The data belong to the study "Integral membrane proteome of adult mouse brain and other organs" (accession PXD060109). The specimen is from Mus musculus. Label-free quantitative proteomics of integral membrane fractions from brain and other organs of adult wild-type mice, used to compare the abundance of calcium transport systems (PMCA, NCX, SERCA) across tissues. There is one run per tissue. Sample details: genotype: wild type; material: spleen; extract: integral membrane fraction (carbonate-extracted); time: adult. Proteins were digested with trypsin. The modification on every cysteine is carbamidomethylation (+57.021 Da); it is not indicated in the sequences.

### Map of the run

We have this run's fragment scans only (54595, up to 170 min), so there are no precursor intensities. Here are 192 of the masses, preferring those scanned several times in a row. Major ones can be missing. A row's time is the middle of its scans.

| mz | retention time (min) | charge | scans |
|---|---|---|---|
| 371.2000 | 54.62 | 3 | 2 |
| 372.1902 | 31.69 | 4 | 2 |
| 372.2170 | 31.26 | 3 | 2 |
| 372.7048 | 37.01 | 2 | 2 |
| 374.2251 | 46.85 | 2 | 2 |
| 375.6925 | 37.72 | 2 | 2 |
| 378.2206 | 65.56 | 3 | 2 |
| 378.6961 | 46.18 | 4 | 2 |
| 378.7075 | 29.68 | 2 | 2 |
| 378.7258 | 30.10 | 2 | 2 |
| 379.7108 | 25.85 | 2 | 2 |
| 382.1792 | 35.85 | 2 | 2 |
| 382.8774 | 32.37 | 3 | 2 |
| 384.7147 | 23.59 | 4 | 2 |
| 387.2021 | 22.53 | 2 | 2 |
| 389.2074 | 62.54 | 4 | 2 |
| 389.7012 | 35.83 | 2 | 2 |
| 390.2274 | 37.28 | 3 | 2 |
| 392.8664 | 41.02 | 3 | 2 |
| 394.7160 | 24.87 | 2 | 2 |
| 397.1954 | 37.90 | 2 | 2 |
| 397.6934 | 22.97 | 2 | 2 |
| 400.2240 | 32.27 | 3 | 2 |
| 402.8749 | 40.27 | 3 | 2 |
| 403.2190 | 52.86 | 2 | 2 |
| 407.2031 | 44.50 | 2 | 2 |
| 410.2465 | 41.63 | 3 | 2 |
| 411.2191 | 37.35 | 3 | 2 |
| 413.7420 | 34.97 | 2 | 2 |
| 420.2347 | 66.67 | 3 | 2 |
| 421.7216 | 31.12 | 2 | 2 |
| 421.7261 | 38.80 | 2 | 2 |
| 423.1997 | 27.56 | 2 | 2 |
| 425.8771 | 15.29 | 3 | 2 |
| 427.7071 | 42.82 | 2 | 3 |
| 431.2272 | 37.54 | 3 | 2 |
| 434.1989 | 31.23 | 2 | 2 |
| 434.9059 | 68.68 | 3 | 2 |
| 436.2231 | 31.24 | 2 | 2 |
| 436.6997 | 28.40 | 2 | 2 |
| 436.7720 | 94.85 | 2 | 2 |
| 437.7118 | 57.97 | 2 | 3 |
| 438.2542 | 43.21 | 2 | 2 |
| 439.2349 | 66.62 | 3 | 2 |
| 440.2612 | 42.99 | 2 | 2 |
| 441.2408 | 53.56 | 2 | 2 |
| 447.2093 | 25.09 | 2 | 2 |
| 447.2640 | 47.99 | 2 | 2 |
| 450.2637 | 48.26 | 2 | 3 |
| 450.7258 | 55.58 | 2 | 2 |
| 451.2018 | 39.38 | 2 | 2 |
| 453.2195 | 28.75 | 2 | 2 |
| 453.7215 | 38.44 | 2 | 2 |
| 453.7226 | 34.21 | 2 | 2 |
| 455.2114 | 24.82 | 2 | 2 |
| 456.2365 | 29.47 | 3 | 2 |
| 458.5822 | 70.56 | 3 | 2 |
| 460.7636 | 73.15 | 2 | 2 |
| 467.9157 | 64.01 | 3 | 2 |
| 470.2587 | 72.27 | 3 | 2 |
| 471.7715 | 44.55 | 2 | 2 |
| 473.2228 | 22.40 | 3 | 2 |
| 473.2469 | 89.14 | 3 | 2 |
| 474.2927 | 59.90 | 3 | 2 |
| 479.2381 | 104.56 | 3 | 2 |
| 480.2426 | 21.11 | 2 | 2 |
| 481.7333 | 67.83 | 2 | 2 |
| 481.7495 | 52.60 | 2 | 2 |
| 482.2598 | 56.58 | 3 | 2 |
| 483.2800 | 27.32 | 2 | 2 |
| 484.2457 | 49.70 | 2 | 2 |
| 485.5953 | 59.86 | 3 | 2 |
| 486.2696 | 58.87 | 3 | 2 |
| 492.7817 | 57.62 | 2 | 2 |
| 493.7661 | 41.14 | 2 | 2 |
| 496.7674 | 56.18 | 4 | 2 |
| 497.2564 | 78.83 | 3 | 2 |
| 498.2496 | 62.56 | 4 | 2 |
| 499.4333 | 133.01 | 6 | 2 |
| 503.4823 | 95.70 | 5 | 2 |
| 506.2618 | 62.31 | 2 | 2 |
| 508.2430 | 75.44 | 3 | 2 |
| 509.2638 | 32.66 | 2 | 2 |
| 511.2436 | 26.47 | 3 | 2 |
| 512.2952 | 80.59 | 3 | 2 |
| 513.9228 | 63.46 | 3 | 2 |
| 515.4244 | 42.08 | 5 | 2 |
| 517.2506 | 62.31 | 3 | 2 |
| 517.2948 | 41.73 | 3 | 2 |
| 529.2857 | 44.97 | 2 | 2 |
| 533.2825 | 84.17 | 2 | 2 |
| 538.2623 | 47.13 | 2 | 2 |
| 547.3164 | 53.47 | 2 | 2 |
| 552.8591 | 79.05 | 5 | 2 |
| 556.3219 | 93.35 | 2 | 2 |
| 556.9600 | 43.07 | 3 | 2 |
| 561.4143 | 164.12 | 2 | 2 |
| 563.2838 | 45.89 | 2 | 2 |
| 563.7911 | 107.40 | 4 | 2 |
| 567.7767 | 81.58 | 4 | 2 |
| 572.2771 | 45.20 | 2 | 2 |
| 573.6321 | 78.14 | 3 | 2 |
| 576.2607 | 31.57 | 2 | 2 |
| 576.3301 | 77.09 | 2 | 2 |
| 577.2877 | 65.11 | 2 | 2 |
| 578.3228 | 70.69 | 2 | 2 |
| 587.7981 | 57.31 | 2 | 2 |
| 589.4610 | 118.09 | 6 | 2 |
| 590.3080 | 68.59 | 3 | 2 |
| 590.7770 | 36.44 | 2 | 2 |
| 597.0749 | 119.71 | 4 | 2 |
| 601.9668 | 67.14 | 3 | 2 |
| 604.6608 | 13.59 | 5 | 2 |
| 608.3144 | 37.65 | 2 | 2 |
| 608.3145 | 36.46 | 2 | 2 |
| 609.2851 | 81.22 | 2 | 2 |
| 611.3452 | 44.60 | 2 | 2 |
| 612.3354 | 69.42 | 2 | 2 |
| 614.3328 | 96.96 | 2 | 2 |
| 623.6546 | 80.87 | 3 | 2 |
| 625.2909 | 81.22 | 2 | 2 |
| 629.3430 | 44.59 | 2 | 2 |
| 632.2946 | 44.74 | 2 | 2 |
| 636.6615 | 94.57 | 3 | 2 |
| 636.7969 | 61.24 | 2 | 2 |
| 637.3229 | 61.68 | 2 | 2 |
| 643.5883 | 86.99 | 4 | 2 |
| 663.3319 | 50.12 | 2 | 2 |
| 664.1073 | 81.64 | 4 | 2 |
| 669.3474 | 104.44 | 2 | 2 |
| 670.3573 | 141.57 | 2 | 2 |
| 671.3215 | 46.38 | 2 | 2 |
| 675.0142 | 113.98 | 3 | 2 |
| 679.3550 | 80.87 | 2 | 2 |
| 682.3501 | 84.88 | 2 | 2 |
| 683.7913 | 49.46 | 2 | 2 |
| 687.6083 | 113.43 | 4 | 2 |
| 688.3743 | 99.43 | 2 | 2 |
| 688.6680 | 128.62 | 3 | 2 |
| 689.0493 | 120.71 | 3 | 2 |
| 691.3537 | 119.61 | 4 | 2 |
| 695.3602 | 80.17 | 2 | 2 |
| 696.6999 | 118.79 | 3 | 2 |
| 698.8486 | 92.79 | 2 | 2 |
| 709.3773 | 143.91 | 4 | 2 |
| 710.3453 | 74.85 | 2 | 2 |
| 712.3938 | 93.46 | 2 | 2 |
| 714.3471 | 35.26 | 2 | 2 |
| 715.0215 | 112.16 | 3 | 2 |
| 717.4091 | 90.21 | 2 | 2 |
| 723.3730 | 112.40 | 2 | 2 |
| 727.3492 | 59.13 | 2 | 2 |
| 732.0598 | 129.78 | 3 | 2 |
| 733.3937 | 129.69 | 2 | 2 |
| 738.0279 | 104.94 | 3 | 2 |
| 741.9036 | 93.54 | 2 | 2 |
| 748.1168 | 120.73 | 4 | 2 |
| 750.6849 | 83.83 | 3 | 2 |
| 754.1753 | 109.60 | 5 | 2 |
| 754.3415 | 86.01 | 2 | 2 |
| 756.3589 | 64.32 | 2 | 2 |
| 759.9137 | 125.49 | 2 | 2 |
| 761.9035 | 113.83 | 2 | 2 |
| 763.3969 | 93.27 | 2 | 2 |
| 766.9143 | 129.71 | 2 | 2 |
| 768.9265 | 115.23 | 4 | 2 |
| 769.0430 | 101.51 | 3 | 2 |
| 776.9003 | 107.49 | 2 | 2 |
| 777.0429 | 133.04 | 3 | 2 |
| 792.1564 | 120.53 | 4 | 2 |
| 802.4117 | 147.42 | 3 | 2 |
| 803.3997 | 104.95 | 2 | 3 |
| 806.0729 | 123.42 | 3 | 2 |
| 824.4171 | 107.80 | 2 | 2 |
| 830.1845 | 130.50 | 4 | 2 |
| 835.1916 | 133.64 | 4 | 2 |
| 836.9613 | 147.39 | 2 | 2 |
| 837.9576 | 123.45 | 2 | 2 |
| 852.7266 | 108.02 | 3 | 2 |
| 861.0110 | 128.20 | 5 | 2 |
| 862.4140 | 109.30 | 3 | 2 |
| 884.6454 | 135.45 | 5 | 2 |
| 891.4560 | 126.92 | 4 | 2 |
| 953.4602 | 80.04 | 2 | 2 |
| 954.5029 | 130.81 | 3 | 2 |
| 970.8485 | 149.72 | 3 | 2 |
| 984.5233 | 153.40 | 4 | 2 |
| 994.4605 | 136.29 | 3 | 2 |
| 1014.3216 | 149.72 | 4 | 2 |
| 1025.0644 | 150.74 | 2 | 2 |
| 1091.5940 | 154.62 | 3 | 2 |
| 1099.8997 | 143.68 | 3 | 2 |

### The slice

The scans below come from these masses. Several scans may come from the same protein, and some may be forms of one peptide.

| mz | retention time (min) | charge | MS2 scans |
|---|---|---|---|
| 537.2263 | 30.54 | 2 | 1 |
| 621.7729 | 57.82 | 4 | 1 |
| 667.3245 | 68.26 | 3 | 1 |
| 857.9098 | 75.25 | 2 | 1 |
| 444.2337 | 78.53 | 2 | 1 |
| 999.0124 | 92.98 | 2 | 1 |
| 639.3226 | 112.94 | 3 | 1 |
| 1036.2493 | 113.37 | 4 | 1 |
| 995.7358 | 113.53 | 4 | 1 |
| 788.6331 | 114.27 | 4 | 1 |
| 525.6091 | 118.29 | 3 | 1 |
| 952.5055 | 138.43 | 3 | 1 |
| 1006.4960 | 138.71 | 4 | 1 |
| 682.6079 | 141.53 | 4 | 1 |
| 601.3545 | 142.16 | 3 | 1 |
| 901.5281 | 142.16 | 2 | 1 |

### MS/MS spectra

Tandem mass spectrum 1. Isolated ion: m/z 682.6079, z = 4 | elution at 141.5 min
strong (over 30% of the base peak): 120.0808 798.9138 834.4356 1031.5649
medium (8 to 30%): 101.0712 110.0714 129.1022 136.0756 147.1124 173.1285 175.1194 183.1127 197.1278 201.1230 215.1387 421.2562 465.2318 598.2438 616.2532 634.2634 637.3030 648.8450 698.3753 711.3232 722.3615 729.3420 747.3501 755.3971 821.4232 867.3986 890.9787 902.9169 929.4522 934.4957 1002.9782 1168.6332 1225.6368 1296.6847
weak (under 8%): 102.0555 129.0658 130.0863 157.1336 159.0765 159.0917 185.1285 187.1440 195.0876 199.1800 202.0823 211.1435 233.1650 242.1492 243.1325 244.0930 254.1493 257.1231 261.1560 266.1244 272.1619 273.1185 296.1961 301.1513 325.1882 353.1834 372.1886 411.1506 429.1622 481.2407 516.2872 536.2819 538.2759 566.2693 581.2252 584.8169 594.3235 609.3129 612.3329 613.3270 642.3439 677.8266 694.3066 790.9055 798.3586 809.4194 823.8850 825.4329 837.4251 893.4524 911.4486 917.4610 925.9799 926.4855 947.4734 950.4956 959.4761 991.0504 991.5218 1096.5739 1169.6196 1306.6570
Proposed sequence: QDTTSTIISIASNVAGHPLVWDFVR [99%]
What each peak is: 1031.5649 -> y8, 834.4356 -> y15^2, 120.0808 -> F immonium, 798.9138 -> y14^2, 934.4957 -> y17^2, 173.1285 -> internal-IS-CO, 110.0714 -> H immonium, 201.1230 -> internal-IS, 616.2532 -> b6-H2O, 729.3420 -> b7-H2O, 1225.6368 -> y10, 1296.6847 -> y11, 421.2562 -> y3, 722.3615 -> y5, 747.3501 -> b7, 215.1387 -> internal-TI, 175.1194 -> y1, 929.4522 -> b9-H2O, 821.4232 -> y6, 634.2634 -> b6, 755.3971 -> y13^2, 648.8450 -> y11^2, 197.1278 -> internal-TI-H2O, 101.0712 -> a1, 1168.6332 -> y9, 698.3753 -> y12^2, 183.1127 -> internal-IS-H2O, 890.9787 -> y16^2, 202.0823 -> internal-SN, 159.0917 -> W immonium, 266.1244 -> internal-AGH, 372.1886 -> internal-ASNV, 272.1619 -> internal-SIA, 926.4855 -> y17-NH3^2 M+1, 613.3270 -> y10^2, 584.8169 -> y9^2, 211.1435 -> internal-PL, 244.0930 -> b2, 195.0876 -> internal-GH, 825.4329 -> y15-H2O^2, 273.1185 -> internal-ASN, 536.2819 -> y4, 429.1622 -> b4-NH3, 185.1285 -> internal-IA, 594.3235 -> y16^3, 254.1493 -> internal-SIA-H2O, 157.1336 -> internal-IA-CO, 925.9799 -> y17-NH3^2, 516.2872 -> y8^2, 947.4734 -> b9, 129.0658 -> internal-AG, 187.1440 -> internal-TI-CO, 159.0765 -> internal-AS, 301.1513 -> internal-SNV, 1096.5739 -> b21^2

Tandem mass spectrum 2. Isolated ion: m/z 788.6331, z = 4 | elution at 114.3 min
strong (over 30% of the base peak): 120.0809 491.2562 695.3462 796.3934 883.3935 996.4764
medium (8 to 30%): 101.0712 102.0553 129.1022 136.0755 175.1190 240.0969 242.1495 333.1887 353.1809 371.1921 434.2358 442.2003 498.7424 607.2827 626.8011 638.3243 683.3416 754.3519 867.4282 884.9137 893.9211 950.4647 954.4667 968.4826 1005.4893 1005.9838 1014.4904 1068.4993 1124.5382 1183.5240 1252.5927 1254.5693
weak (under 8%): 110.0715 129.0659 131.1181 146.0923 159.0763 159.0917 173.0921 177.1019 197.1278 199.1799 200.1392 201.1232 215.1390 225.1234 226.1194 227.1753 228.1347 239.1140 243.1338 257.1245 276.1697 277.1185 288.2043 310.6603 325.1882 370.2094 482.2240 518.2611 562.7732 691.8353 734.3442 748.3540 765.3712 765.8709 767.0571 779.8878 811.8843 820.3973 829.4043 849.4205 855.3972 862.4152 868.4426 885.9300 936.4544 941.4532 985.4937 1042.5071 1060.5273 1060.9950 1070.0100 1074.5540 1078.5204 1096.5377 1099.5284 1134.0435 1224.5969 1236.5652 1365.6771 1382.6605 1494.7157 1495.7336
Proposed sequence: RFSSEFELQQLEQFKADNSATGFGTGTR [99%]
What each peak is: 883.3935 -> b7, 796.3934 -> y8, 695.3462 -> y7, 120.0809 -> F immonium, 491.2562 -> y5, 996.4764 -> b8, 1124.5382 -> b9, 607.2827 -> b5, 638.3243 -> y6, 754.3519 -> b6, 101.0712 -> Q immonium, 242.1495 -> internal-LQ, 1252.5927 -> b10, 1254.5693 -> y13, 1005.9838 -> y19-NH3^2, 867.4282 -> y9, 893.9211 -> y17^2, 950.4647 -> y18^2, 175.1190 -> y1, 626.8011 -> b10^2, 102.0553 -> E immonium, 683.3416 -> b11^2, 1068.4993 -> y11, 498.7424 -> b8^2, 1014.4904 -> y19^2, 884.9137 -> y17-H2O^2, 442.2003 -> b7^2, 353.1809 -> internal-ELQ-H2O, 371.1921 -> internal-ELQ, 954.4667 -> y10, 1005.4893 -> y19-H2O^2, 968.4826 -> a8, 1183.5240 -> y12, 333.1887 -> y3, 434.2358 -> y4, 1070.0100 -> y20-NH3^2, 855.3972 -> a7, 257.1245 -> internal-QQ, 1042.5071 -> b17^2, 941.4532 -> y18-H2O^2, 276.1697 -> y2, 691.8353 -> y14^2, 1236.5652 -> y13-H2O, 820.3973 -> y16-H2O^2, 1365.6771 -> b11, 225.1234 -> internal-EL-H2O, 562.7732 -> b9^2, 1099.5284 -> b18^2, 277.1185 -> internal-EF, 215.1390 -> internal-EL-CO, 829.4043 -> y16^2, 936.4544 -> y10-H2O, 200.1392 -> internal-KA, 849.4205 -> y9-H2O, 159.0763 -> internal-SA, 370.2094 -> internal-LQQ, 765.8709 -> y15^2 M+1, 1096.5377 -> a9, 243.1338 -> internal-EL, 765.3712 -> y15^2, 1382.6605 -> y14, 1078.5204 -> y20^2, 310.6603 -> y6-H2O^2, 1224.5969 -> a10, 1494.7157 -> b12, 518.2611 -> internal-FELQ, 173.0921 -> internal-AT, 1134.0435 -> b19-H2O^2

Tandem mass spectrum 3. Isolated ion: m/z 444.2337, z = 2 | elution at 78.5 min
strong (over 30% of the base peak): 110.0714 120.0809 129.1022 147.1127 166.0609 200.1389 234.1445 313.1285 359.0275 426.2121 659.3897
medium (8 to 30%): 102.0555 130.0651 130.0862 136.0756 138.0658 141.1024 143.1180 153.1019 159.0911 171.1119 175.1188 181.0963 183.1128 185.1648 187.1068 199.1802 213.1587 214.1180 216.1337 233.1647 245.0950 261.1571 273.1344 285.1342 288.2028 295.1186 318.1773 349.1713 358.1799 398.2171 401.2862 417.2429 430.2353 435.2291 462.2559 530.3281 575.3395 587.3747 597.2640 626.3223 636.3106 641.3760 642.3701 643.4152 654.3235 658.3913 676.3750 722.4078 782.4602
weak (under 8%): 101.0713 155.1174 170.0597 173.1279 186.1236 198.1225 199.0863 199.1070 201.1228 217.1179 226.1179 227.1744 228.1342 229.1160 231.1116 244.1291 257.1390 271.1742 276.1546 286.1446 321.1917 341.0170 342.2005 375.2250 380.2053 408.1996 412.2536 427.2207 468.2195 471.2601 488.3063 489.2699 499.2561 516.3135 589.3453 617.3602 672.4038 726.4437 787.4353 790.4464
Proposed sequence: [Formyl]-HFLLDSK [90%]
What each peak is: 234.1445 -> y2, 129.1022 -> y1-H2O, 166.0609 -> b1, 110.0714 -> H immonium, 313.1285 -> b2, 147.1127 -> y1, 426.2121 -> b3, 120.0809 -> F immonium, 130.0862 -> y1-NH3, 285.1342 -> a2, 575.3395 -> y5, 216.1337 -> y2-H2O, 636.3106 -> b5-H2O, 722.4078 -> y6, 261.1571 -> internal-FL, 349.1713 -> y3, 462.2559 -> y4, 199.1802 -> internal-LL-CO, 295.1186 -> b2-H2O, 138.0658 -> a1, 435.2291 -> prec-H2O^2, 654.3235 -> b5, 233.1647 -> internal-FL-CO, 398.2171 -> a3, 227.1744 -> internal-LL, 408.1996 -> b3-H2O, 201.1228 -> internal-LD-CO, 489.2699 -> internal-FLLD, 342.2005 -> internal-LLD, 217.1179 -> y2-NH3, 229.1160 -> internal-LD

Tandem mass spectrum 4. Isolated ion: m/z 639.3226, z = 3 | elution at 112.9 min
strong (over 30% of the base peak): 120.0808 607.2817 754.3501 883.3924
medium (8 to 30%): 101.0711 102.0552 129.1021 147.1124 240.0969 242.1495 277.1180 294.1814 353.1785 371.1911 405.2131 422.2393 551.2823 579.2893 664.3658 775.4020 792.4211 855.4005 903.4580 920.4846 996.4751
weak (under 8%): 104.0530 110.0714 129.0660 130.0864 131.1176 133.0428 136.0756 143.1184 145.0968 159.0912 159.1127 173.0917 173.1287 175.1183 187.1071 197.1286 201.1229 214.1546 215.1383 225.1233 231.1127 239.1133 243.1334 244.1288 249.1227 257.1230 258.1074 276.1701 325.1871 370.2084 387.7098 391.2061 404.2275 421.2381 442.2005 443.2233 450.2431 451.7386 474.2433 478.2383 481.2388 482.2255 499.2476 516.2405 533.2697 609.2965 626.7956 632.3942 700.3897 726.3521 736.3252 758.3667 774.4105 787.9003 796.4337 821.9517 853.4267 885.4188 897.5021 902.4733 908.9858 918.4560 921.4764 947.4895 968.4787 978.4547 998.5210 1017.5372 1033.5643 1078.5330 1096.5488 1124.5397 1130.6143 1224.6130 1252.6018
Against scan 2, this peptide measures about 1235.56 Da lighter. Shared peaks include that scan's b5, b6, b7, b7^2, b8, b9, b10 and b10^2.
Proposed sequence: RFSSEFELQQLEQFK [99%]
What each peak is: 883.3924 -> b7, 120.0808 -> F immonium, 607.2817 -> b5, 754.3501 -> b6, 664.3658 -> y5, 102.0552 -> E immonium, 996.4751 -> b8, 792.4211 -> y6, 903.4580 -> y7-NH3, 294.1814 -> y2, 551.2823 -> y4, 855.4005 -> a7, 775.4020 -> y6-NH3, 147.1124 -> y1, 101.0711 -> Q immonium, 129.1021 -> y1-H2O, 242.1495 -> internal-LQ, 920.4846 -> y7, 405.2131 -> y3-NH3, 353.1785 -> internal-ELQ-H2O, 371.1911 -> internal-ELQ, 422.2393 -> y3, 277.1180 -> internal-EF, 579.2893 -> a5, 240.0969 -> internal-EQ-H2O, 1124.5397 -> b9, 130.0864 -> y1-NH3, 774.4105 -> y6-H2O, 726.3521 -> a6, 533.2697 -> y4-H2O, 404.2275 -> y3-H2O, 451.7386 -> y7-H2O^2, 885.4188 -> b14^2, 1033.5643 -> y8, 243.1334 -> internal-EL, 968.4787 -> a8, 225.1233 -> internal-EL-H2O, 258.1074 -> internal-EQ, 387.7098 -> y6-H2O^2, 499.2476 -> internal-ELQQ, 478.2383 -> b4, 215.1383 -> internal-EL-CO, 257.1230 -> internal-QQ, 442.2005 -> b7^2, 370.2084 -> internal-LQQ, 1252.6018 -> b10, 902.4733 -> y7-H2O, 626.7956 -> b10^2, 231.1127 -> b4-NH3^2, 276.1701 -> y2-H2O, 214.1546 -> internal-LQ-CO, 249.1227 -> internal-EF-CO, 391.2061 -> b3, 450.2431 -> a4, 978.4547 -> b8-H2O

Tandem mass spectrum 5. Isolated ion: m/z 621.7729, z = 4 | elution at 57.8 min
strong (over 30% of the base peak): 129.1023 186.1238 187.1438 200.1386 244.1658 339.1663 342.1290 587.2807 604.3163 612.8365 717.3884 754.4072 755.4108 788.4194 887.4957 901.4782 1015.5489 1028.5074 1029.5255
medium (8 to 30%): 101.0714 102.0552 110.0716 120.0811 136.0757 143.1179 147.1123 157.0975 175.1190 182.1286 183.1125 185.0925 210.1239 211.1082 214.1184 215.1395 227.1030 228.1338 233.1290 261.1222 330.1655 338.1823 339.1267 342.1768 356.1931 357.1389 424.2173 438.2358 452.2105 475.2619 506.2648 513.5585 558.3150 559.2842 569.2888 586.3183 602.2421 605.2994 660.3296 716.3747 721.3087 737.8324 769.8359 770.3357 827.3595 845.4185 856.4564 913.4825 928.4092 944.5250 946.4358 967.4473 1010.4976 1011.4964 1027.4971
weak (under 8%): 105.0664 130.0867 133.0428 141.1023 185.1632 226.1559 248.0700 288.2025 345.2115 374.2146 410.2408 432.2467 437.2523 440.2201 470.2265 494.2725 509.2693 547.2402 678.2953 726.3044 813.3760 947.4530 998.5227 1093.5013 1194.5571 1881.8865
Proposed sequence: ESKPYPEDPSCTM[Oxidation]TEFHSTPK [99%]
What each peak is: 587.2807 -> b5-H2O, 129.1023 -> y1-H2O, 244.1658 -> y2, 770.3357 -> y13^2 M+1, 769.8359 -> y13^2, 721.3087 -> y12^2, 513.5585 -> y13^3, 147.1123 -> y1, 928.4092 -> b8-H2O, 424.2173 -> b4-H2O, 716.3747 -> y6, 136.0757 -> Y immonium, 110.0716 -> H immonium, 605.2994 -> b5, 102.0552 -> a1, 827.3595 -> y14^2, 845.4185 -> y7, 737.8324 -> y13-CH4SO^2, 120.0811 -> F immonium, 345.2115 -> y3, 130.0867 -> y1-NH3, 1194.5571 -> y10, 1093.5013 -> y9, 432.2467 -> y4, 226.1559 -> y2-H2O, 813.3760 -> b7-H2O, 133.0428 -> C(cam) immonium
Probable co-eluting peptide: QVQVALETAQR, charge 2, m/z 621.84; its peaks: 175.1190 -> y1, 228.1338 -> b2, 356.1931 -> b3, 374.2146 -> y3, 475.2619 -> y4, 717.3884 -> y6, 887.4957 -> y8, 1015.5489 -> y9

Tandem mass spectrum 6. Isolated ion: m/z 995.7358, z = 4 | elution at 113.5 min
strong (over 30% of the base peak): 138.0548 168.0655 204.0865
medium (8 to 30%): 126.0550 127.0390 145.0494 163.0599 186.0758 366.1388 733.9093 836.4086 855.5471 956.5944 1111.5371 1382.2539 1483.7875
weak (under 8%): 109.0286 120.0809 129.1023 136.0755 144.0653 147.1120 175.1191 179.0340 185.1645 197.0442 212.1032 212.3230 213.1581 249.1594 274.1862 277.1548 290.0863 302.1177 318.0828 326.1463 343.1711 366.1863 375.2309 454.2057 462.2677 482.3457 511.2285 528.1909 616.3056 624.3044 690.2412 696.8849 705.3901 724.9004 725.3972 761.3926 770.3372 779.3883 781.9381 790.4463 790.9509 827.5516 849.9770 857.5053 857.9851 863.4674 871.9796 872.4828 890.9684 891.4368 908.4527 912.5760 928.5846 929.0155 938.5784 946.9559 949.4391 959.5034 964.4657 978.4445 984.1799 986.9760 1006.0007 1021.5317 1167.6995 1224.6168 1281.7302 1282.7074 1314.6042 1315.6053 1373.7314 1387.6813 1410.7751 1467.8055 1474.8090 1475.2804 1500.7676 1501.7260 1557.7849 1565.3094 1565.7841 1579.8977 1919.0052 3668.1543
Proposed sequence: VILRPYLTPNNQGLYIFQGNSTVR with an N-glycan of about 1216 Da, composition not settled [90%]
What each peak is: 204.0865 -> HexNAc oxonium, 138.0548 -> HexNAc fragment oxonium, 168.0655 -> HexNAc-2H2O oxonium, 1483.7875 -> Y1^2, 956.5944 -> b8, 366.1388 -> HexHexNAc oxonium, 186.0758 -> HexNAc-H2O oxonium, 1382.2539 -> Y0^2, 733.9093 -> b13^2, 855.5471 -> b7, 790.9509 -> b14^2 M+1, 872.4828 -> b15^2 M+1, 144.0653 -> HexNAc fragment oxonium, 790.4463 -> b14^2, 175.1191 -> y1, 705.3901 -> b12^2, 725.3972 -> b13-NH3^2, 871.9796 -> b15^2, 482.3457 -> b4, 528.1909 -> Hex2HexNAc oxonium, 136.0755 -> Y immonium, 454.2057 -> internal-PNNQ, 462.2677 -> y4, 212.1032 -> internal-PN, 185.1645 -> a2, 213.1581 -> b2, 908.4527 -> y8, 1281.7302 -> b11, 249.1594 -> internal-YL-CO, 1167.6995 -> b10, 863.4674 -> b15-NH3^2, 781.9381 -> b14-NH3^2, 120.0809 -> F immonium, 1579.8977 -> b14, 724.9004 -> b13-H2O^2, 375.2309 -> y3, 1021.5317 -> y9, 511.2285 -> internal-PNNQG, 891.4368 -> y8-NH3, 938.5784 -> b8-H2O, 616.3056 -> y6-NH3, 827.5516 -> a7, 274.1862 -> y2, 326.1463 -> internal-PNN, 696.8849 -> b12-NH3^2, 277.1548 -> internal-YL, 761.3926 -> y7

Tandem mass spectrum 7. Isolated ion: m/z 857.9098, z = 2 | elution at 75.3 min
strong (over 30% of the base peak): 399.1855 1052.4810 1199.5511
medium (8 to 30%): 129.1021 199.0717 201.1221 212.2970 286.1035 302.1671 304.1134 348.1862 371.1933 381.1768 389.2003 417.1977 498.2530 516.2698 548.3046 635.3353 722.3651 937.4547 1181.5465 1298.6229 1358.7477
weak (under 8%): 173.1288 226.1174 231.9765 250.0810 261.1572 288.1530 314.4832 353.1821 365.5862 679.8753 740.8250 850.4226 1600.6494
Proposed sequence: ESSLVFDSQSSSISNK [99%]
What each peak is: 1199.5511 -> y11, 399.1855 -> b4-H2O, 1052.4810 -> y10, 937.4547 -> y9, 1298.6229 -> y12, 348.1862 -> y3, 286.1035 -> b3-H2O, 304.1134 -> b3, 722.3651 -> y7, 417.1977 -> b4, 548.3046 -> y5, 389.2003 -> a4, 1181.5465 -> y11-H2O, 516.2698 -> b5, 129.1021 -> y1-H2O, 201.1221 -> internal-SL, 635.3353 -> y6, 199.0717 -> b2-H2O, 498.2530 -> b5-H2O, 850.4226 -> y8, 261.1572 -> y2, 288.1530 -> internal-SSL, 173.1288 -> internal-SL-CO

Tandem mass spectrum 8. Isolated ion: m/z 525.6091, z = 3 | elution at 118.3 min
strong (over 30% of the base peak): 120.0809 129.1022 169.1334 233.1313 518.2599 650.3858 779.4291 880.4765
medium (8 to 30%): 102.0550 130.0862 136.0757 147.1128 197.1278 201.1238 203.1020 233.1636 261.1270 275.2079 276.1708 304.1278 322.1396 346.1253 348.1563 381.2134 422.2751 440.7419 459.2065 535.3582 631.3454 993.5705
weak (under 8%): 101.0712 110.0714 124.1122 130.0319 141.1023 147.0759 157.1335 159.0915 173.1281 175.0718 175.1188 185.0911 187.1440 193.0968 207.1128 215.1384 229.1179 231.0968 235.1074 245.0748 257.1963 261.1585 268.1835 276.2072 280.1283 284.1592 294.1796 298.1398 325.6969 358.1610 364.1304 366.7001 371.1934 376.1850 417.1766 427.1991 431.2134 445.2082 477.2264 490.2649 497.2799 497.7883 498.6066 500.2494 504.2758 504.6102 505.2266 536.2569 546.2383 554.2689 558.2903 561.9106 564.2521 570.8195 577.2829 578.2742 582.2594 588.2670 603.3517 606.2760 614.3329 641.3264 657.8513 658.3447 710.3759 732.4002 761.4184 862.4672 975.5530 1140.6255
Proposed sequence: M[Oxidation]LSSFLTEDLFKK [99%]
What each peak is: 120.0809 -> F immonium, 129.1022 -> y1-H2O, 880.4765 -> y7, 233.1313 -> a2, 779.4291 -> y6, 518.2599 -> b5-CH4SO, 650.3858 -> y5, 275.2079 -> y2, 261.1270 -> b2, 276.1708 -> internal-FK, 422.2751 -> y3, 147.1128 -> y1, 631.3454 -> b6-CH4SO, 304.1278 -> internal-SSF-H2O, 535.3582 -> y4, 102.0550 -> E immonium, 993.5705 -> y8, 346.1253 -> internal-TED, 440.7419 -> y7^2, 130.0862 -> y1-NH3, 197.1278 -> b2-CH4SO, 233.1636 -> internal-FL-CO, 459.2065 -> internal-LTED, 381.2134 -> y6-H2O^2, 348.1563 -> b3, 322.1396 -> internal-SSF, 201.1238 -> internal-LS, 203.1020 -> internal-TE-CO, 235.1074 -> internal-SF, 207.1128 -> internal-SF-CO, 564.2521 -> b5-H2O, 582.2594 -> b5, 187.1440 -> internal-LT-CO, 761.4184 -> y6-H2O, 215.1384 -> internal-LT, 504.6102 -> prec-CH4SO^3 M+1, 358.1610 -> internal-EDL, 231.0968 -> internal-TE, 504.2758 -> prec-CH4SO^3, 229.1179 -> internal-DL, 862.4672 -> y7-H2O, 497.2799 -> y8^2, 1140.6255 -> y9, 417.1766 -> b4-H2O, 614.3329 -> y10^2, 257.1963 -> y2-H2O, 325.6969 -> y5^2, 261.1585 -> internal-FL, 570.8195 -> y9^2, 657.8513 -> y11^2, 245.0748 -> internal-ED, 173.1281 -> internal-LS-CO, 371.1934 -> b4-CH4SO, 268.1835 -> y4^2, 376.1850 -> internal-DLF, 147.0759 -> internal-SS-CO, 284.1592 -> b3-CH4SO, 505.2266 -> internal-EDLF, 975.5530 -> y8-H2O, 175.0718 -> internal-SS

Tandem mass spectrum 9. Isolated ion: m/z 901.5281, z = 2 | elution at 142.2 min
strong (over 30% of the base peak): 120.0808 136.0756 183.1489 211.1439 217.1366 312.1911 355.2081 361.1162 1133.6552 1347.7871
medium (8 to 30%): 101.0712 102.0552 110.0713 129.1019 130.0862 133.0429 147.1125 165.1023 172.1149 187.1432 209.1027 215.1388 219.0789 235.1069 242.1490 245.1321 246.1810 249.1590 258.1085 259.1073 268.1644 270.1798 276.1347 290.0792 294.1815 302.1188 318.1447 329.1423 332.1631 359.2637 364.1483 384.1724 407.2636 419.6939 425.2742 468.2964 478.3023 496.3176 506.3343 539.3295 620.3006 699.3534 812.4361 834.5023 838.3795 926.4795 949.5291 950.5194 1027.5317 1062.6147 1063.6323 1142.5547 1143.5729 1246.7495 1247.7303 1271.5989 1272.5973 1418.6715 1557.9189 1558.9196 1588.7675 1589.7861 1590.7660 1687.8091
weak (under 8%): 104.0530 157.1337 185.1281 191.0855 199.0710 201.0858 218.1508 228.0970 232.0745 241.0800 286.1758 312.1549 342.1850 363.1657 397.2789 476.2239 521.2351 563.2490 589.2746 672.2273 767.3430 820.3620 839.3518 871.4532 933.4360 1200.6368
Proposed sequence: MIPITLALDNTLFLVK [99%]
What each peak is: 120.0808 -> F immonium, 312.1911 -> internal-PIT, 217.1366 -> a2, 1347.7871 -> y12, 1133.6552 -> y10, 294.1815 -> internal-PIT-H2O, 1062.6147 -> y9, 949.5291 -> y8, 506.3343 -> y4, 1246.7495 -> y11, 147.1125 -> y1, 245.1321 -> b2, 246.1810 -> y2, 1558.9196 -> y14 M+1, 425.2742 -> internal-IPIT, 834.5023 -> y7, 359.2637 -> y3, 130.0862 -> y1-NH3, 1557.9189 -> y14, 129.1019 -> y1-H2O, 268.1644 -> internal-TLA-H2O, 286.1758 -> internal-TLA, 342.1850 -> b3, 104.0530 -> M immonium
Probable co-eluting peptide: FQSSAVM[Oxidation]ALQEACEAYLVGLFEDTNLCAIHAK, charge 4, m/z 901.43; its peaks: 218.1508 -> y2, 276.1347 -> b2, 355.2081 -> y3, 363.1657 -> b3, 521.2351 -> b5, 539.3295 -> y5, 620.3006 -> b6, 767.3430 -> b7, 838.3795 -> b8, 1027.5317 -> y9, 1142.5547 -> y10, 1271.5989 -> y11, 1418.6715 -> y12, 1588.7675 -> y14

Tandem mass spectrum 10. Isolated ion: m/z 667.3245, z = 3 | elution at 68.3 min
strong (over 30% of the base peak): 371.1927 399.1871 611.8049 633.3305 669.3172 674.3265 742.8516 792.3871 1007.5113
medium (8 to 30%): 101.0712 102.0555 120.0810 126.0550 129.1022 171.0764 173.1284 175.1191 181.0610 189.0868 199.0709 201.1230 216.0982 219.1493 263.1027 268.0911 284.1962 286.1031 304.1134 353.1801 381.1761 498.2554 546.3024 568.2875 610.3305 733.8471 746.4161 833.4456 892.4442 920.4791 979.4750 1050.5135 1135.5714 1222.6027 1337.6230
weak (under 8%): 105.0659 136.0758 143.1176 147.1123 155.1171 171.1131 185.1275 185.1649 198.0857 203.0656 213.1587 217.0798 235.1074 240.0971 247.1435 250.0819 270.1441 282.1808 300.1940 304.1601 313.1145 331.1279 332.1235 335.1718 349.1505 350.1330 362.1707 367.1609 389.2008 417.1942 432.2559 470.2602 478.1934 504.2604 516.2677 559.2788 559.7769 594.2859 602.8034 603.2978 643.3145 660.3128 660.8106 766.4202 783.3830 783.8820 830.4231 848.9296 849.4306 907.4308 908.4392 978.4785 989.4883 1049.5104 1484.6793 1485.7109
Relative to scan 7, the neutral mass is about 285.15 Da heavier. Shared peaks include scan 7's b3, b4 and b5. Shifted by that mass: that scan's y2 to 546.3024 (y4 here), y3 to 633.3305 (y5 here), y5 to 833.4456 (y7 here), y6 to 920.4791 (y8 here), y7 to 1007.5113 (y9 here).
Proposed sequence: ESSLVFDSQSSSISNKER [99%]
What each peak is: 742.8516 -> y13^2, 1007.5113 -> y9, 611.8049 -> y11^2, 399.1871 -> b4-H2O, 792.3871 -> y14^2, 633.3305 -> y5, 669.3172 -> y12^2, 286.1031 -> b3-H2O, 920.4791 -> y8, 833.4456 -> y7, 120.0810 -> F immonium, 175.1191 -> y1, 173.1284 -> internal-SL-CO, 201.1230 -> internal-SL, 263.1027 -> internal-FD, 746.4161 -> y6, 733.8471 -> y13-H2O^2, 199.0709 -> b2-H2O, 189.0868 -> a2, 304.1134 -> b3, 219.1493 -> internal-VF-CO, 1222.6027 -> y11, 1337.6230 -> y12, 216.0982 -> internal-SQ, 892.4442 -> y16^2, 1135.5714 -> y10, 568.2875 -> y10^2, 498.2554 -> b5-H2O, 101.0712 -> Q immonium, 102.0555 -> a1, 546.3024 -> y4, 217.0798 -> b2, 185.1649 -> internal-LV-CO, 362.1707 -> internal-VFD, 602.8034 -> y11-H2O^2, 559.7769 -> y10-NH3^2, 350.1330 -> internal-FDS, 304.1601 -> y2, 660.8106 -> y12-NH3^2, 300.1940 -> internal-SLV, 417.1942 -> b4, 849.4306 -> y15^2 M+1, 504.2604 -> y9^2, 235.1074 -> internal-FD-CO, 660.3128 -> y12-H2O^2, 848.9296 -> y15^2, 783.8820 -> y14-H2O^2 M+1, 213.1587 -> internal-LV, 559.2788 -> y10-H2O^2, 389.2008 -> a4, 783.3830 -> y14-H2O^2, 478.1934 -> internal-FDSQ, 247.1435 -> internal-VF, 203.0656 -> internal-DS, 332.1235 -> internal-FDS-H2O, 198.0857 -> internal-SQ-H2O, 432.2559 -> y3, 516.2677 -> b5, 282.1808 -> internal-SLV-H2O
Probable co-eluting peptide: GILAADESTGSIAK, charge 2, m/z 666.85; its peaks: 147.1123 -> y1, 171.1131 -> b2, 284.1962 -> b3, 907.4308 -> y9, 978.4785 -> y10, 1049.5104 -> y11

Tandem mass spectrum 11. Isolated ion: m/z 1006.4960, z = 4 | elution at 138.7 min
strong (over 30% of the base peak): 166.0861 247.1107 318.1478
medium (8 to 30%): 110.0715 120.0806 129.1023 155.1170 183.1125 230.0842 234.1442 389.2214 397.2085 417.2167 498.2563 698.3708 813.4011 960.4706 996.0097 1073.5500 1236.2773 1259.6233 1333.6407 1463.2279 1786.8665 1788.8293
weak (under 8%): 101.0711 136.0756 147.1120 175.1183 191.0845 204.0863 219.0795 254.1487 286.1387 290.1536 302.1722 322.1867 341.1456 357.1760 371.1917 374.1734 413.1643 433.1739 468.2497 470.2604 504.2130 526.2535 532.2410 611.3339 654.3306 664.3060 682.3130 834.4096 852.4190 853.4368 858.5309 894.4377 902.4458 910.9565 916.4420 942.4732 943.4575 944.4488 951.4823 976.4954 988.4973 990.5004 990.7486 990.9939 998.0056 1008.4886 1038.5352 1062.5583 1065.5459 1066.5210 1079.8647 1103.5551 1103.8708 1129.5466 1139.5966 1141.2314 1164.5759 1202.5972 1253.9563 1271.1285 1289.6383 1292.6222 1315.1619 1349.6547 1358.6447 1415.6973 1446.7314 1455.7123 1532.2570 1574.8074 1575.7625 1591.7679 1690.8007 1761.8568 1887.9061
Proposed sequence: VM[Oxidation]AVDALASSHPLSSPADEIKTPDQIMELFDSITYSK [99%]
What each peak is: 247.1107 -> b2, 318.1478 -> b3, 129.1023 -> y1-H2O, 1786.8665 -> y15, 960.4706 -> y8, 498.2563 -> y4, 389.2214 -> a4, 698.3708 -> y6, 183.1125 -> b2-CH4SO, 1259.6233 -> y35^3, 1333.6407 -> y11, 1463.2279 -> y26^2, 417.2167 -> b4, 1073.5500 -> y9, 234.1442 -> y2, 110.0715 -> H immonium, 120.0806 -> F immonium, 813.4011 -> y7, 397.2085 -> y3, 944.4488 -> y16^2, 1202.5972 -> y10, 1008.4886 -> y17^2, 136.0756 -> Y immonium, 990.7486 -> prec-CH4SO^4 M+1, 219.0795 -> internal-M[Oxidation]A, 1271.1285 -> y22^2, 1887.9061 -> y16, 990.9939 -> prec-CH4SO^4 M+2, 341.1456 -> internal-PDQ, 254.1487 -> b3-CH4SO, 191.0845 -> internal-M[Oxidation]A-CO, 371.1917 -> internal-DALA, 286.1387 -> internal-AVD, 1446.7314 -> y12, 357.1760 -> internal-DQI, 1164.5759 -> y32^3, 611.3339 -> y5, 433.1739 -> internal-M[Oxidation]AVD, 1129.5466 -> y19^2, 1349.6547 -> y24-NH3^2, 302.1722 -> internal-SIT, 942.4732 -> y8-H2O, 413.1643 -> internal-PADE, 526.2535 -> internal-PADEI, 290.1536 -> a3, 1532.2570 -> b29^2, 990.5004 -> prec-CH4SO^4, 532.2410 -> b5, 147.1120 -> y1, 943.4575 -> y25^3, 101.0711 -> Q immonium, 374.1734 -> internal-IME

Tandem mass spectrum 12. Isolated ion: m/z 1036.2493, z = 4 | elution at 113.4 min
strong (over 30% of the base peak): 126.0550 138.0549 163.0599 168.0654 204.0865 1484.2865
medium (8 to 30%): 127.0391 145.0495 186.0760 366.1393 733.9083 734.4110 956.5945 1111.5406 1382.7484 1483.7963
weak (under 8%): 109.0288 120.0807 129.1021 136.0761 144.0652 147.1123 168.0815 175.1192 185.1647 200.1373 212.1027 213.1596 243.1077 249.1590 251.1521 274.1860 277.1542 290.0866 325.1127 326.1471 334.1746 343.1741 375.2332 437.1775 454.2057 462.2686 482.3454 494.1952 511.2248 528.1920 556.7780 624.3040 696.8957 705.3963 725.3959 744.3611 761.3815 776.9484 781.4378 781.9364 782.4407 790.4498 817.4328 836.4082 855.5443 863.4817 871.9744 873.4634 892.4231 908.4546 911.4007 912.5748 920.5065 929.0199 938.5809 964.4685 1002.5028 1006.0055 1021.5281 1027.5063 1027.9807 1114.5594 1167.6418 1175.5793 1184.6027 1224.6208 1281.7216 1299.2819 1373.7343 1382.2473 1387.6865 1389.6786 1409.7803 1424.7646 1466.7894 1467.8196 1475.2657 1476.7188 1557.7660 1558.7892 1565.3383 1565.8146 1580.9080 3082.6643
Proposed sequence: VILRPYLTPNNQGLYIFQGN[Glycan:HexNAc2Hex6]STVR [90%]
What each peak is: 204.0865 -> HexNAc oxonium, 138.0549 -> HexNAc fragment oxonium, 168.0654 -> HexNAc-2H2O oxonium, 186.0760 -> HexNAc-H2O oxonium, 366.1393 -> HexHexNAc oxonium, 956.5945 -> b8, 1483.7963 -> Y1^2, 734.4110 -> b13^2 M+1, 733.9083 -> b13^2, 855.5443 -> b7, 175.1192 -> y1, 871.9744 -> b15^2, 790.4498 -> b14^2, 725.3959 -> b13-NH3^2, 482.3454 -> b4, 136.0761 -> Y immonium, 144.0652 -> HexNAc fragment oxonium, 1382.2473 -> Y0^2, 705.3963 -> b12^2, 528.1920 -> Hex2HexNAc oxonium, 213.1596 -> b2, 462.2686 -> y4, 185.1647 -> a2, 782.4407 -> b14-NH3^2 M+1, 1409.7803 -> b12, 781.9364 -> b14-NH3^2, 908.4546 -> y8, 1466.7894 -> b13, 696.8957 -> b12-NH3^2, 863.4817 -> b15-NH3^2, 1002.5028 -> y18-H2O^2, 212.1027 -> internal-PN, 761.3815 -> y7, 274.1860 -> y2, 624.3040 -> internal-PNNQGL, 249.1590 -> internal-YL-CO, 1184.6027 -> y10, 511.2248 -> internal-PNNQG, 1021.5281 -> y9, 277.1542 -> internal-YL, 744.3611 -> y7-NH3, 454.2057 -> internal-PNNQ, 120.0807 -> F immonium, 243.1077 -> internal-NQ, 781.4378 -> b14-H2O^2, 938.5809 -> b8-H2O, 1281.7216 -> b11, 326.1471 -> internal-PNN, 334.1746 -> internal-GLY, 375.2332 -> y3

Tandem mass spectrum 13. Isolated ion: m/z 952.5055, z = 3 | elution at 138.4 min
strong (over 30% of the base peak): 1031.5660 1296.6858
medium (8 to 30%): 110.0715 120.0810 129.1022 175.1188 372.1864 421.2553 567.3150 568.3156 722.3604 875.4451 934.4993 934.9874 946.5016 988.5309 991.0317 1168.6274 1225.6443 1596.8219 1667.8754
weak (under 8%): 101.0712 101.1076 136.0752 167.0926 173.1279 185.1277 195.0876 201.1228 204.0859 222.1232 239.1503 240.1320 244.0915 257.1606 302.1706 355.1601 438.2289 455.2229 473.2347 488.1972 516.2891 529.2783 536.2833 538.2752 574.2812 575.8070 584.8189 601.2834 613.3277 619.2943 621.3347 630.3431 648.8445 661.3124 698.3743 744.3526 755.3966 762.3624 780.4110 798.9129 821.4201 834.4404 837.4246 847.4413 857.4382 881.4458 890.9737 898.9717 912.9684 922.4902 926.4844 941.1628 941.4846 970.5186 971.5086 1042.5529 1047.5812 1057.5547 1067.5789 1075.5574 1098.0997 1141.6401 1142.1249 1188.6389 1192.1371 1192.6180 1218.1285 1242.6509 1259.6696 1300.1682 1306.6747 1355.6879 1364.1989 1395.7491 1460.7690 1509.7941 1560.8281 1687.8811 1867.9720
Against scan 1, this peptide measures about 128.09 Da heavier. Recurring here: that scan's y10^2, y11, y11^2, y12^2, y13^2, y14^2, y15^2 and y16^2. Moved by the same mass: scan 1's b2 to 372.1864 (b3 here), b6 to 762.3624 (b7 here), b7 to 875.4451 (b8 here), b9 to 1075.5574 (b10 here).
Proposed sequence: KQDTTSTIISIASNVAGHPLVWDFVR [99%]
What each peak is: 1031.5660 -> y8, 1296.6858 -> y11, 110.0715 -> H immonium, 1225.6443 -> y10, 934.4993 -> y7, 421.2553 -> y3, 722.3604 -> y5, 988.5309 -> b9, 875.4451 -> b8, 991.0317 -> y18^2, 175.1188 -> y1, 1168.6274 -> y9, 1596.8219 -> y14, 372.1864 -> b3, 1667.8754 -> y15, 946.5016 -> prec-H2O^3, 120.0810 -> b2-H2O^2, 239.1503 -> b2-H2O, 529.2783 -> b10-H2O^2, 584.8189 -> y9^2, 240.1320 -> b2-NH3, 912.9684 -> b18^2, 1057.5547 -> b10-H2O, 1395.7491 -> y12, 1047.5812 -> y19^2, 1300.1682 -> y24^2, 1075.5574 -> b10, 798.9129 -> y14^2, 834.4404 -> y15^2, 821.4201 -> y6, 536.2833 -> y4, 257.1606 -> b2, 648.8445 -> y11^2, 167.0926 -> internal-GH-CO, 538.2752 -> b10^2, 574.2812 -> b5, 473.2347 -> b4, 302.1706 -> internal-STI, 762.3624 -> b7, 1509.7941 -> y13, 890.9737 -> y16^2, 780.4110 -> b15^2, 1098.0997 -> y20^2, 1188.6389 -> b11, 1242.6509 -> y23^2, 575.8070 -> y9-H2O^2, 516.2891 -> y8^2, 201.1228 -> internal-IS, 1687.8811 -> b17, 613.3277 -> y10^2, 1192.1371 -> y22^2, 1259.6696 -> b12, 857.4382 -> b8-H2O, 101.0712 -> Q immonium, 455.2229 -> b4-H2O, 755.3966 -> y13^2, 971.5086 -> b9-NH3, 698.3743 -> y12^2, 1364.1989 -> y25^2, 661.3124 -> b6, 1355.6879 -> y25-NH3^2, 630.3431 -> b12^2, 195.0876 -> internal-GH, 1867.9720 -> y17, 355.1601 -> b3-NH3, 244.0915 -> internal-QD, 173.1279 -> internal-IS-CO, 970.5186 -> b9-H2O, 744.3526 -> b7-H2O, 185.1277 -> internal-IA, 1067.5789 -> b21^2, 101.1076 -> a1, 1218.1285 -> b23^2, 1460.7690 -> b14, 621.3347 -> b12-H2O^2, 438.2289 -> b8^2

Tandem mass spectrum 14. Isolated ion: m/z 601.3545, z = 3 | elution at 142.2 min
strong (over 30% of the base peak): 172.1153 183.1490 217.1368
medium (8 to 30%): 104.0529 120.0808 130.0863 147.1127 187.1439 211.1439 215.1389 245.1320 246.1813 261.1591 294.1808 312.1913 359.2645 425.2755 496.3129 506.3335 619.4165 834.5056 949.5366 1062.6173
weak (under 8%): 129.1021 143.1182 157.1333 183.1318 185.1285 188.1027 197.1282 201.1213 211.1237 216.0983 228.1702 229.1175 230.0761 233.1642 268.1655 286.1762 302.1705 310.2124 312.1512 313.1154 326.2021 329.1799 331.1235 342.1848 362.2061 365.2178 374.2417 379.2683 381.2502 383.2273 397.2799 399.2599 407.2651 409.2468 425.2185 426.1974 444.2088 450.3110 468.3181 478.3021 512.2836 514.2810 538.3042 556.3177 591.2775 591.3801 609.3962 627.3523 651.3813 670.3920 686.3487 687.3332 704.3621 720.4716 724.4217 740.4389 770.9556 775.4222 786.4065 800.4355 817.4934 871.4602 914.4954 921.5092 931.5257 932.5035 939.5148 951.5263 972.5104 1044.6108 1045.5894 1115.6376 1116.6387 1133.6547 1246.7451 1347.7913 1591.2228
The same neutral mass as scan 9, at another charge and at about the same time. Shared peaks include scan 9's y3, y4, y7, y8, y9, y10, y11 and y12.
Proposed sequence: MIPITLALDNTLFLVK [99%]
What each peak is: 217.1368 -> a2, 183.1490 -> internal-IP-CO, 312.1913 -> internal-PIT, 294.1808 -> internal-PIT-H2O, 506.3335 -> y4, 496.3129 -> internal-PITLA, 211.1439 -> internal-IP, 949.5366 -> y8, 147.1127 -> y1, 425.2755 -> internal-IPIT, 245.1320 -> b2, 619.4165 -> y5, 215.1389 -> internal-IT, 359.2645 -> y3, 246.1813 -> y2, 187.1439 -> internal-IT-CO, 120.0808 -> F immonium, 834.5056 -> y7, 104.0529 -> M immonium, 130.0863 -> y1-NH3, 1062.6173 -> y9, 261.1591 -> internal-LF, 286.1762 -> internal-TLA, 157.1333 -> internal-LA-CO, 720.4716 -> y6, 932.5035 -> y8-NH3, 1347.7913 -> y12, 1133.6547 -> y10, 129.1021 -> y1-H2O, 556.3177 -> b5, 229.1175 -> internal-LD, 374.2417 -> internal-LFL, 609.3962 -> internal-PITLAL, 362.2061 -> internal-TLF, 538.3042 -> b5-H2O, 233.1642 -> internal-LF-CO, 1246.7451 -> y11, 931.5257 -> y8-H2O, 185.1285 -> internal-LA, 444.2088 -> internal-LDNT, 331.1235 -> internal-DNT, 313.1154 -> internal-DNT-H2O, 651.3813 -> b6-H2O, 1044.6108 -> y9-H2O, 1045.5894 -> y9-NH3, 268.1655 -> internal-TLA-H2O, 1116.6387 -> y10-NH3, 342.1848 -> b3, 228.1702 -> y2-H2O, 409.2468 -> y7-NH3^2, 197.1282 -> internal-IT-H2O, 230.0761 -> internal-DN, 329.1799 -> internal-NTL, 201.1213 -> internal-LD-CO, 216.0983 -> internal-NT, 740.4389 -> b7, 1115.6376 -> y10-H2O, 770.9556 -> y14-NH3^2, 399.2599 -> internal-ITLA, 188.1027 -> internal-NT-CO, 310.2124 -> y5^2

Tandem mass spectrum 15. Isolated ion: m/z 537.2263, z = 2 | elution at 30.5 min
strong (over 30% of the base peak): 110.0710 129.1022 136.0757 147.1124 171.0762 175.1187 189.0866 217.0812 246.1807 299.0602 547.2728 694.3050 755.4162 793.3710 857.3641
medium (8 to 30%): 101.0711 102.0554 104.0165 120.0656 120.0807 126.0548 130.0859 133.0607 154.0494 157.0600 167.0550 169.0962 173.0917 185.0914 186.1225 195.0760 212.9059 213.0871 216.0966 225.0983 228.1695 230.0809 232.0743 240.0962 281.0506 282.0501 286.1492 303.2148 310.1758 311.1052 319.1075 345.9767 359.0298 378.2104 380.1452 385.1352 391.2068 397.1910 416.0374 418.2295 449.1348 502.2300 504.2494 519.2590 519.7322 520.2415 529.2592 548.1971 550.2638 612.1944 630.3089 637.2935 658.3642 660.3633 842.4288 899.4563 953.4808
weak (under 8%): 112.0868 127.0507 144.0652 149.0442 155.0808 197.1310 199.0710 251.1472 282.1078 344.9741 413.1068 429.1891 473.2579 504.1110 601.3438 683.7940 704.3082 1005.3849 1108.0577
Proposed sequence: SEYM[Oxidation]EGDVK [99%]
What each peak is: 189.0866 -> a2, 136.0757 -> Y immonium, 129.1022 -> y1-H2O, 246.1807 -> y2, 217.0812 -> b2, 793.3710 -> y7-CH4SO, 147.1124 -> y1, 857.3641 -> y7, 694.3050 -> y6, 547.2728 -> y5, 630.3089 -> y6-CH4SO, 130.0859 -> y1-NH3, 102.0554 -> E immonium, 418.2295 -> y4, 380.1452 -> b3, 397.1910 -> y7-CH4SO^2, 529.2592 -> y5-H2O, 449.1348 -> internal-M[Oxidation]EGD, 228.1695 -> y2-H2O, 429.1891 -> y7^2, 199.0710 -> b2-H2O

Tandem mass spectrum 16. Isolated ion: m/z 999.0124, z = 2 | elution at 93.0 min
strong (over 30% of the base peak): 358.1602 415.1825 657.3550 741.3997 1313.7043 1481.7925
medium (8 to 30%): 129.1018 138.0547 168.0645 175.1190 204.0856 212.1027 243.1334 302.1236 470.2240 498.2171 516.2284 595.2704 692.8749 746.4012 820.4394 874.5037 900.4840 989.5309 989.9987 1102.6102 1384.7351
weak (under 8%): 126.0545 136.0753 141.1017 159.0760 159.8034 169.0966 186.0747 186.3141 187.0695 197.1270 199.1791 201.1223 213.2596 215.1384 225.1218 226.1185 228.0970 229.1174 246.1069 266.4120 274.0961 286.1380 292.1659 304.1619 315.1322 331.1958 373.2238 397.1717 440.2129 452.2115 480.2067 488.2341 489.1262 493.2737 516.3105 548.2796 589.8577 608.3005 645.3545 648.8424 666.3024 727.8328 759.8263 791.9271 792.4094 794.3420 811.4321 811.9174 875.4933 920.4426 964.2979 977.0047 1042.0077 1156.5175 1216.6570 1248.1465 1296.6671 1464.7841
Proposed sequence: [Formyl]-TLDGTPAPNIDKTELVER [90%]
What each peak is: 1481.7925 -> y13, 741.3997 -> y13^2, 657.3550 -> y11^2, 1313.7043 -> y11, 415.1825 -> b4, 358.1602 -> b3, 175.1190 -> y1, 989.5309 -> y8, 243.1334 -> b2, 874.5037 -> y7, 820.4394 -> y15^2, 989.9987 -> prec-H2O^2, 516.2284 -> b5, 498.2171 -> b5-H2O, 1384.7351 -> y12, 692.8749 -> y12^2, 746.4012 -> y6, 595.2704 -> b6-H2O, 212.1027 -> internal-PN, 1102.6102 -> y9, 516.3105 -> y4, 159.0760 -> internal-GT, 1464.7841 -> y13-NH3, 225.1218 -> b2-H2O, 215.1384 -> a2, 397.1717 -> b4-H2O, 440.2129 -> internal-PNID, 648.8424 -> y11-NH3^2, 791.9271 -> y14^2, 304.1619 -> y2, 811.4321 -> y15-H2O^2, 169.0966 -> internal-PA, 1296.6671 -> y11-NH3, 645.3545 -> y5, 488.2341 -> a5, 666.3024 -> b7-H2O, 1216.6570 -> y10, 608.3005 -> internal-PAPNID, 229.1174 -> internal-LD, 141.1017 -> internal-PA-CO, 493.2737 -> internal-PAPNI, 811.9174 -> y15-NH3^2, 201.1223 -> internal-LD-CO, 286.1380 -> internal-LDG

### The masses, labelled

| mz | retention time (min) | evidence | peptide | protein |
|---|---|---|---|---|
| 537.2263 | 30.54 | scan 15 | SEYM[Oxidation]EGDVK | Anpep |
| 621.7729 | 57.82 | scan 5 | ESKPYPEDPSCTM[Oxidation]TEFHSTPK | Anpep |
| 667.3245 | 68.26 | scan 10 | ESSLVFDSQSSSISNKER | Anpep |
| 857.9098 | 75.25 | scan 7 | ESSLVFDSQSSSISNK | Anpep |
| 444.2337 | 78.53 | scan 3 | [Formyl]-HFLLDSK | Anpep |
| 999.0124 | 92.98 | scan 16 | [Formyl]-TLDGTPAPNIDKTELVER | Anpep |
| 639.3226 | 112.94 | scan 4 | RFSSEFELQQLEQFK | Anpep |
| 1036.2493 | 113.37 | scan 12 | VILRPYLTPNNQGLYIFQGN[Glycan:HexNAc2Hex6]STVR | Anpep |
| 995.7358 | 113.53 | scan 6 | VILRPYLTPNNQGLYIFQGNSTVR plus an N-glycan near 1216 Da; its composition is open | Anpep |
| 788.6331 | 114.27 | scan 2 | RFSSEFELQQLEQFKADNSATGFGTGTR | Anpep |
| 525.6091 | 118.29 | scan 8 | M[Oxidation]LSSFLTEDLFKK | Anpep |
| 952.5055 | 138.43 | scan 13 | KQDTTSTIISIASNVAGHPLVWDFVR | Anpep |
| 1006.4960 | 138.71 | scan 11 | VM[Oxidation]AVDALASSHPLSSPADEIKTPDQIMELFDSITYSK | Anpep |
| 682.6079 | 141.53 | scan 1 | QDTTSTIISIASNVAGHPLVWDFVR | Anpep |
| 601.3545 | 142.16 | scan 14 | MIPITLALDNTLFLVK | Anpep |
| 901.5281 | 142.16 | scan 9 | MIPITLALDNTLFLVK | Anpep |

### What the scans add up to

- Scans 1, 2, 3, 4, 5, 6, 7, 8, 9, 10, 11, 12, 13, 14, 15 and 16: 14 peptides of Aminopeptidase N (Anpep, P97449). These scans cover residues 87-110, 141-158, 196-204, 253-273, 363-380, 442-478, 485-497, 565-571, 672-687, 855-880 and 907-934 of its 966 residues.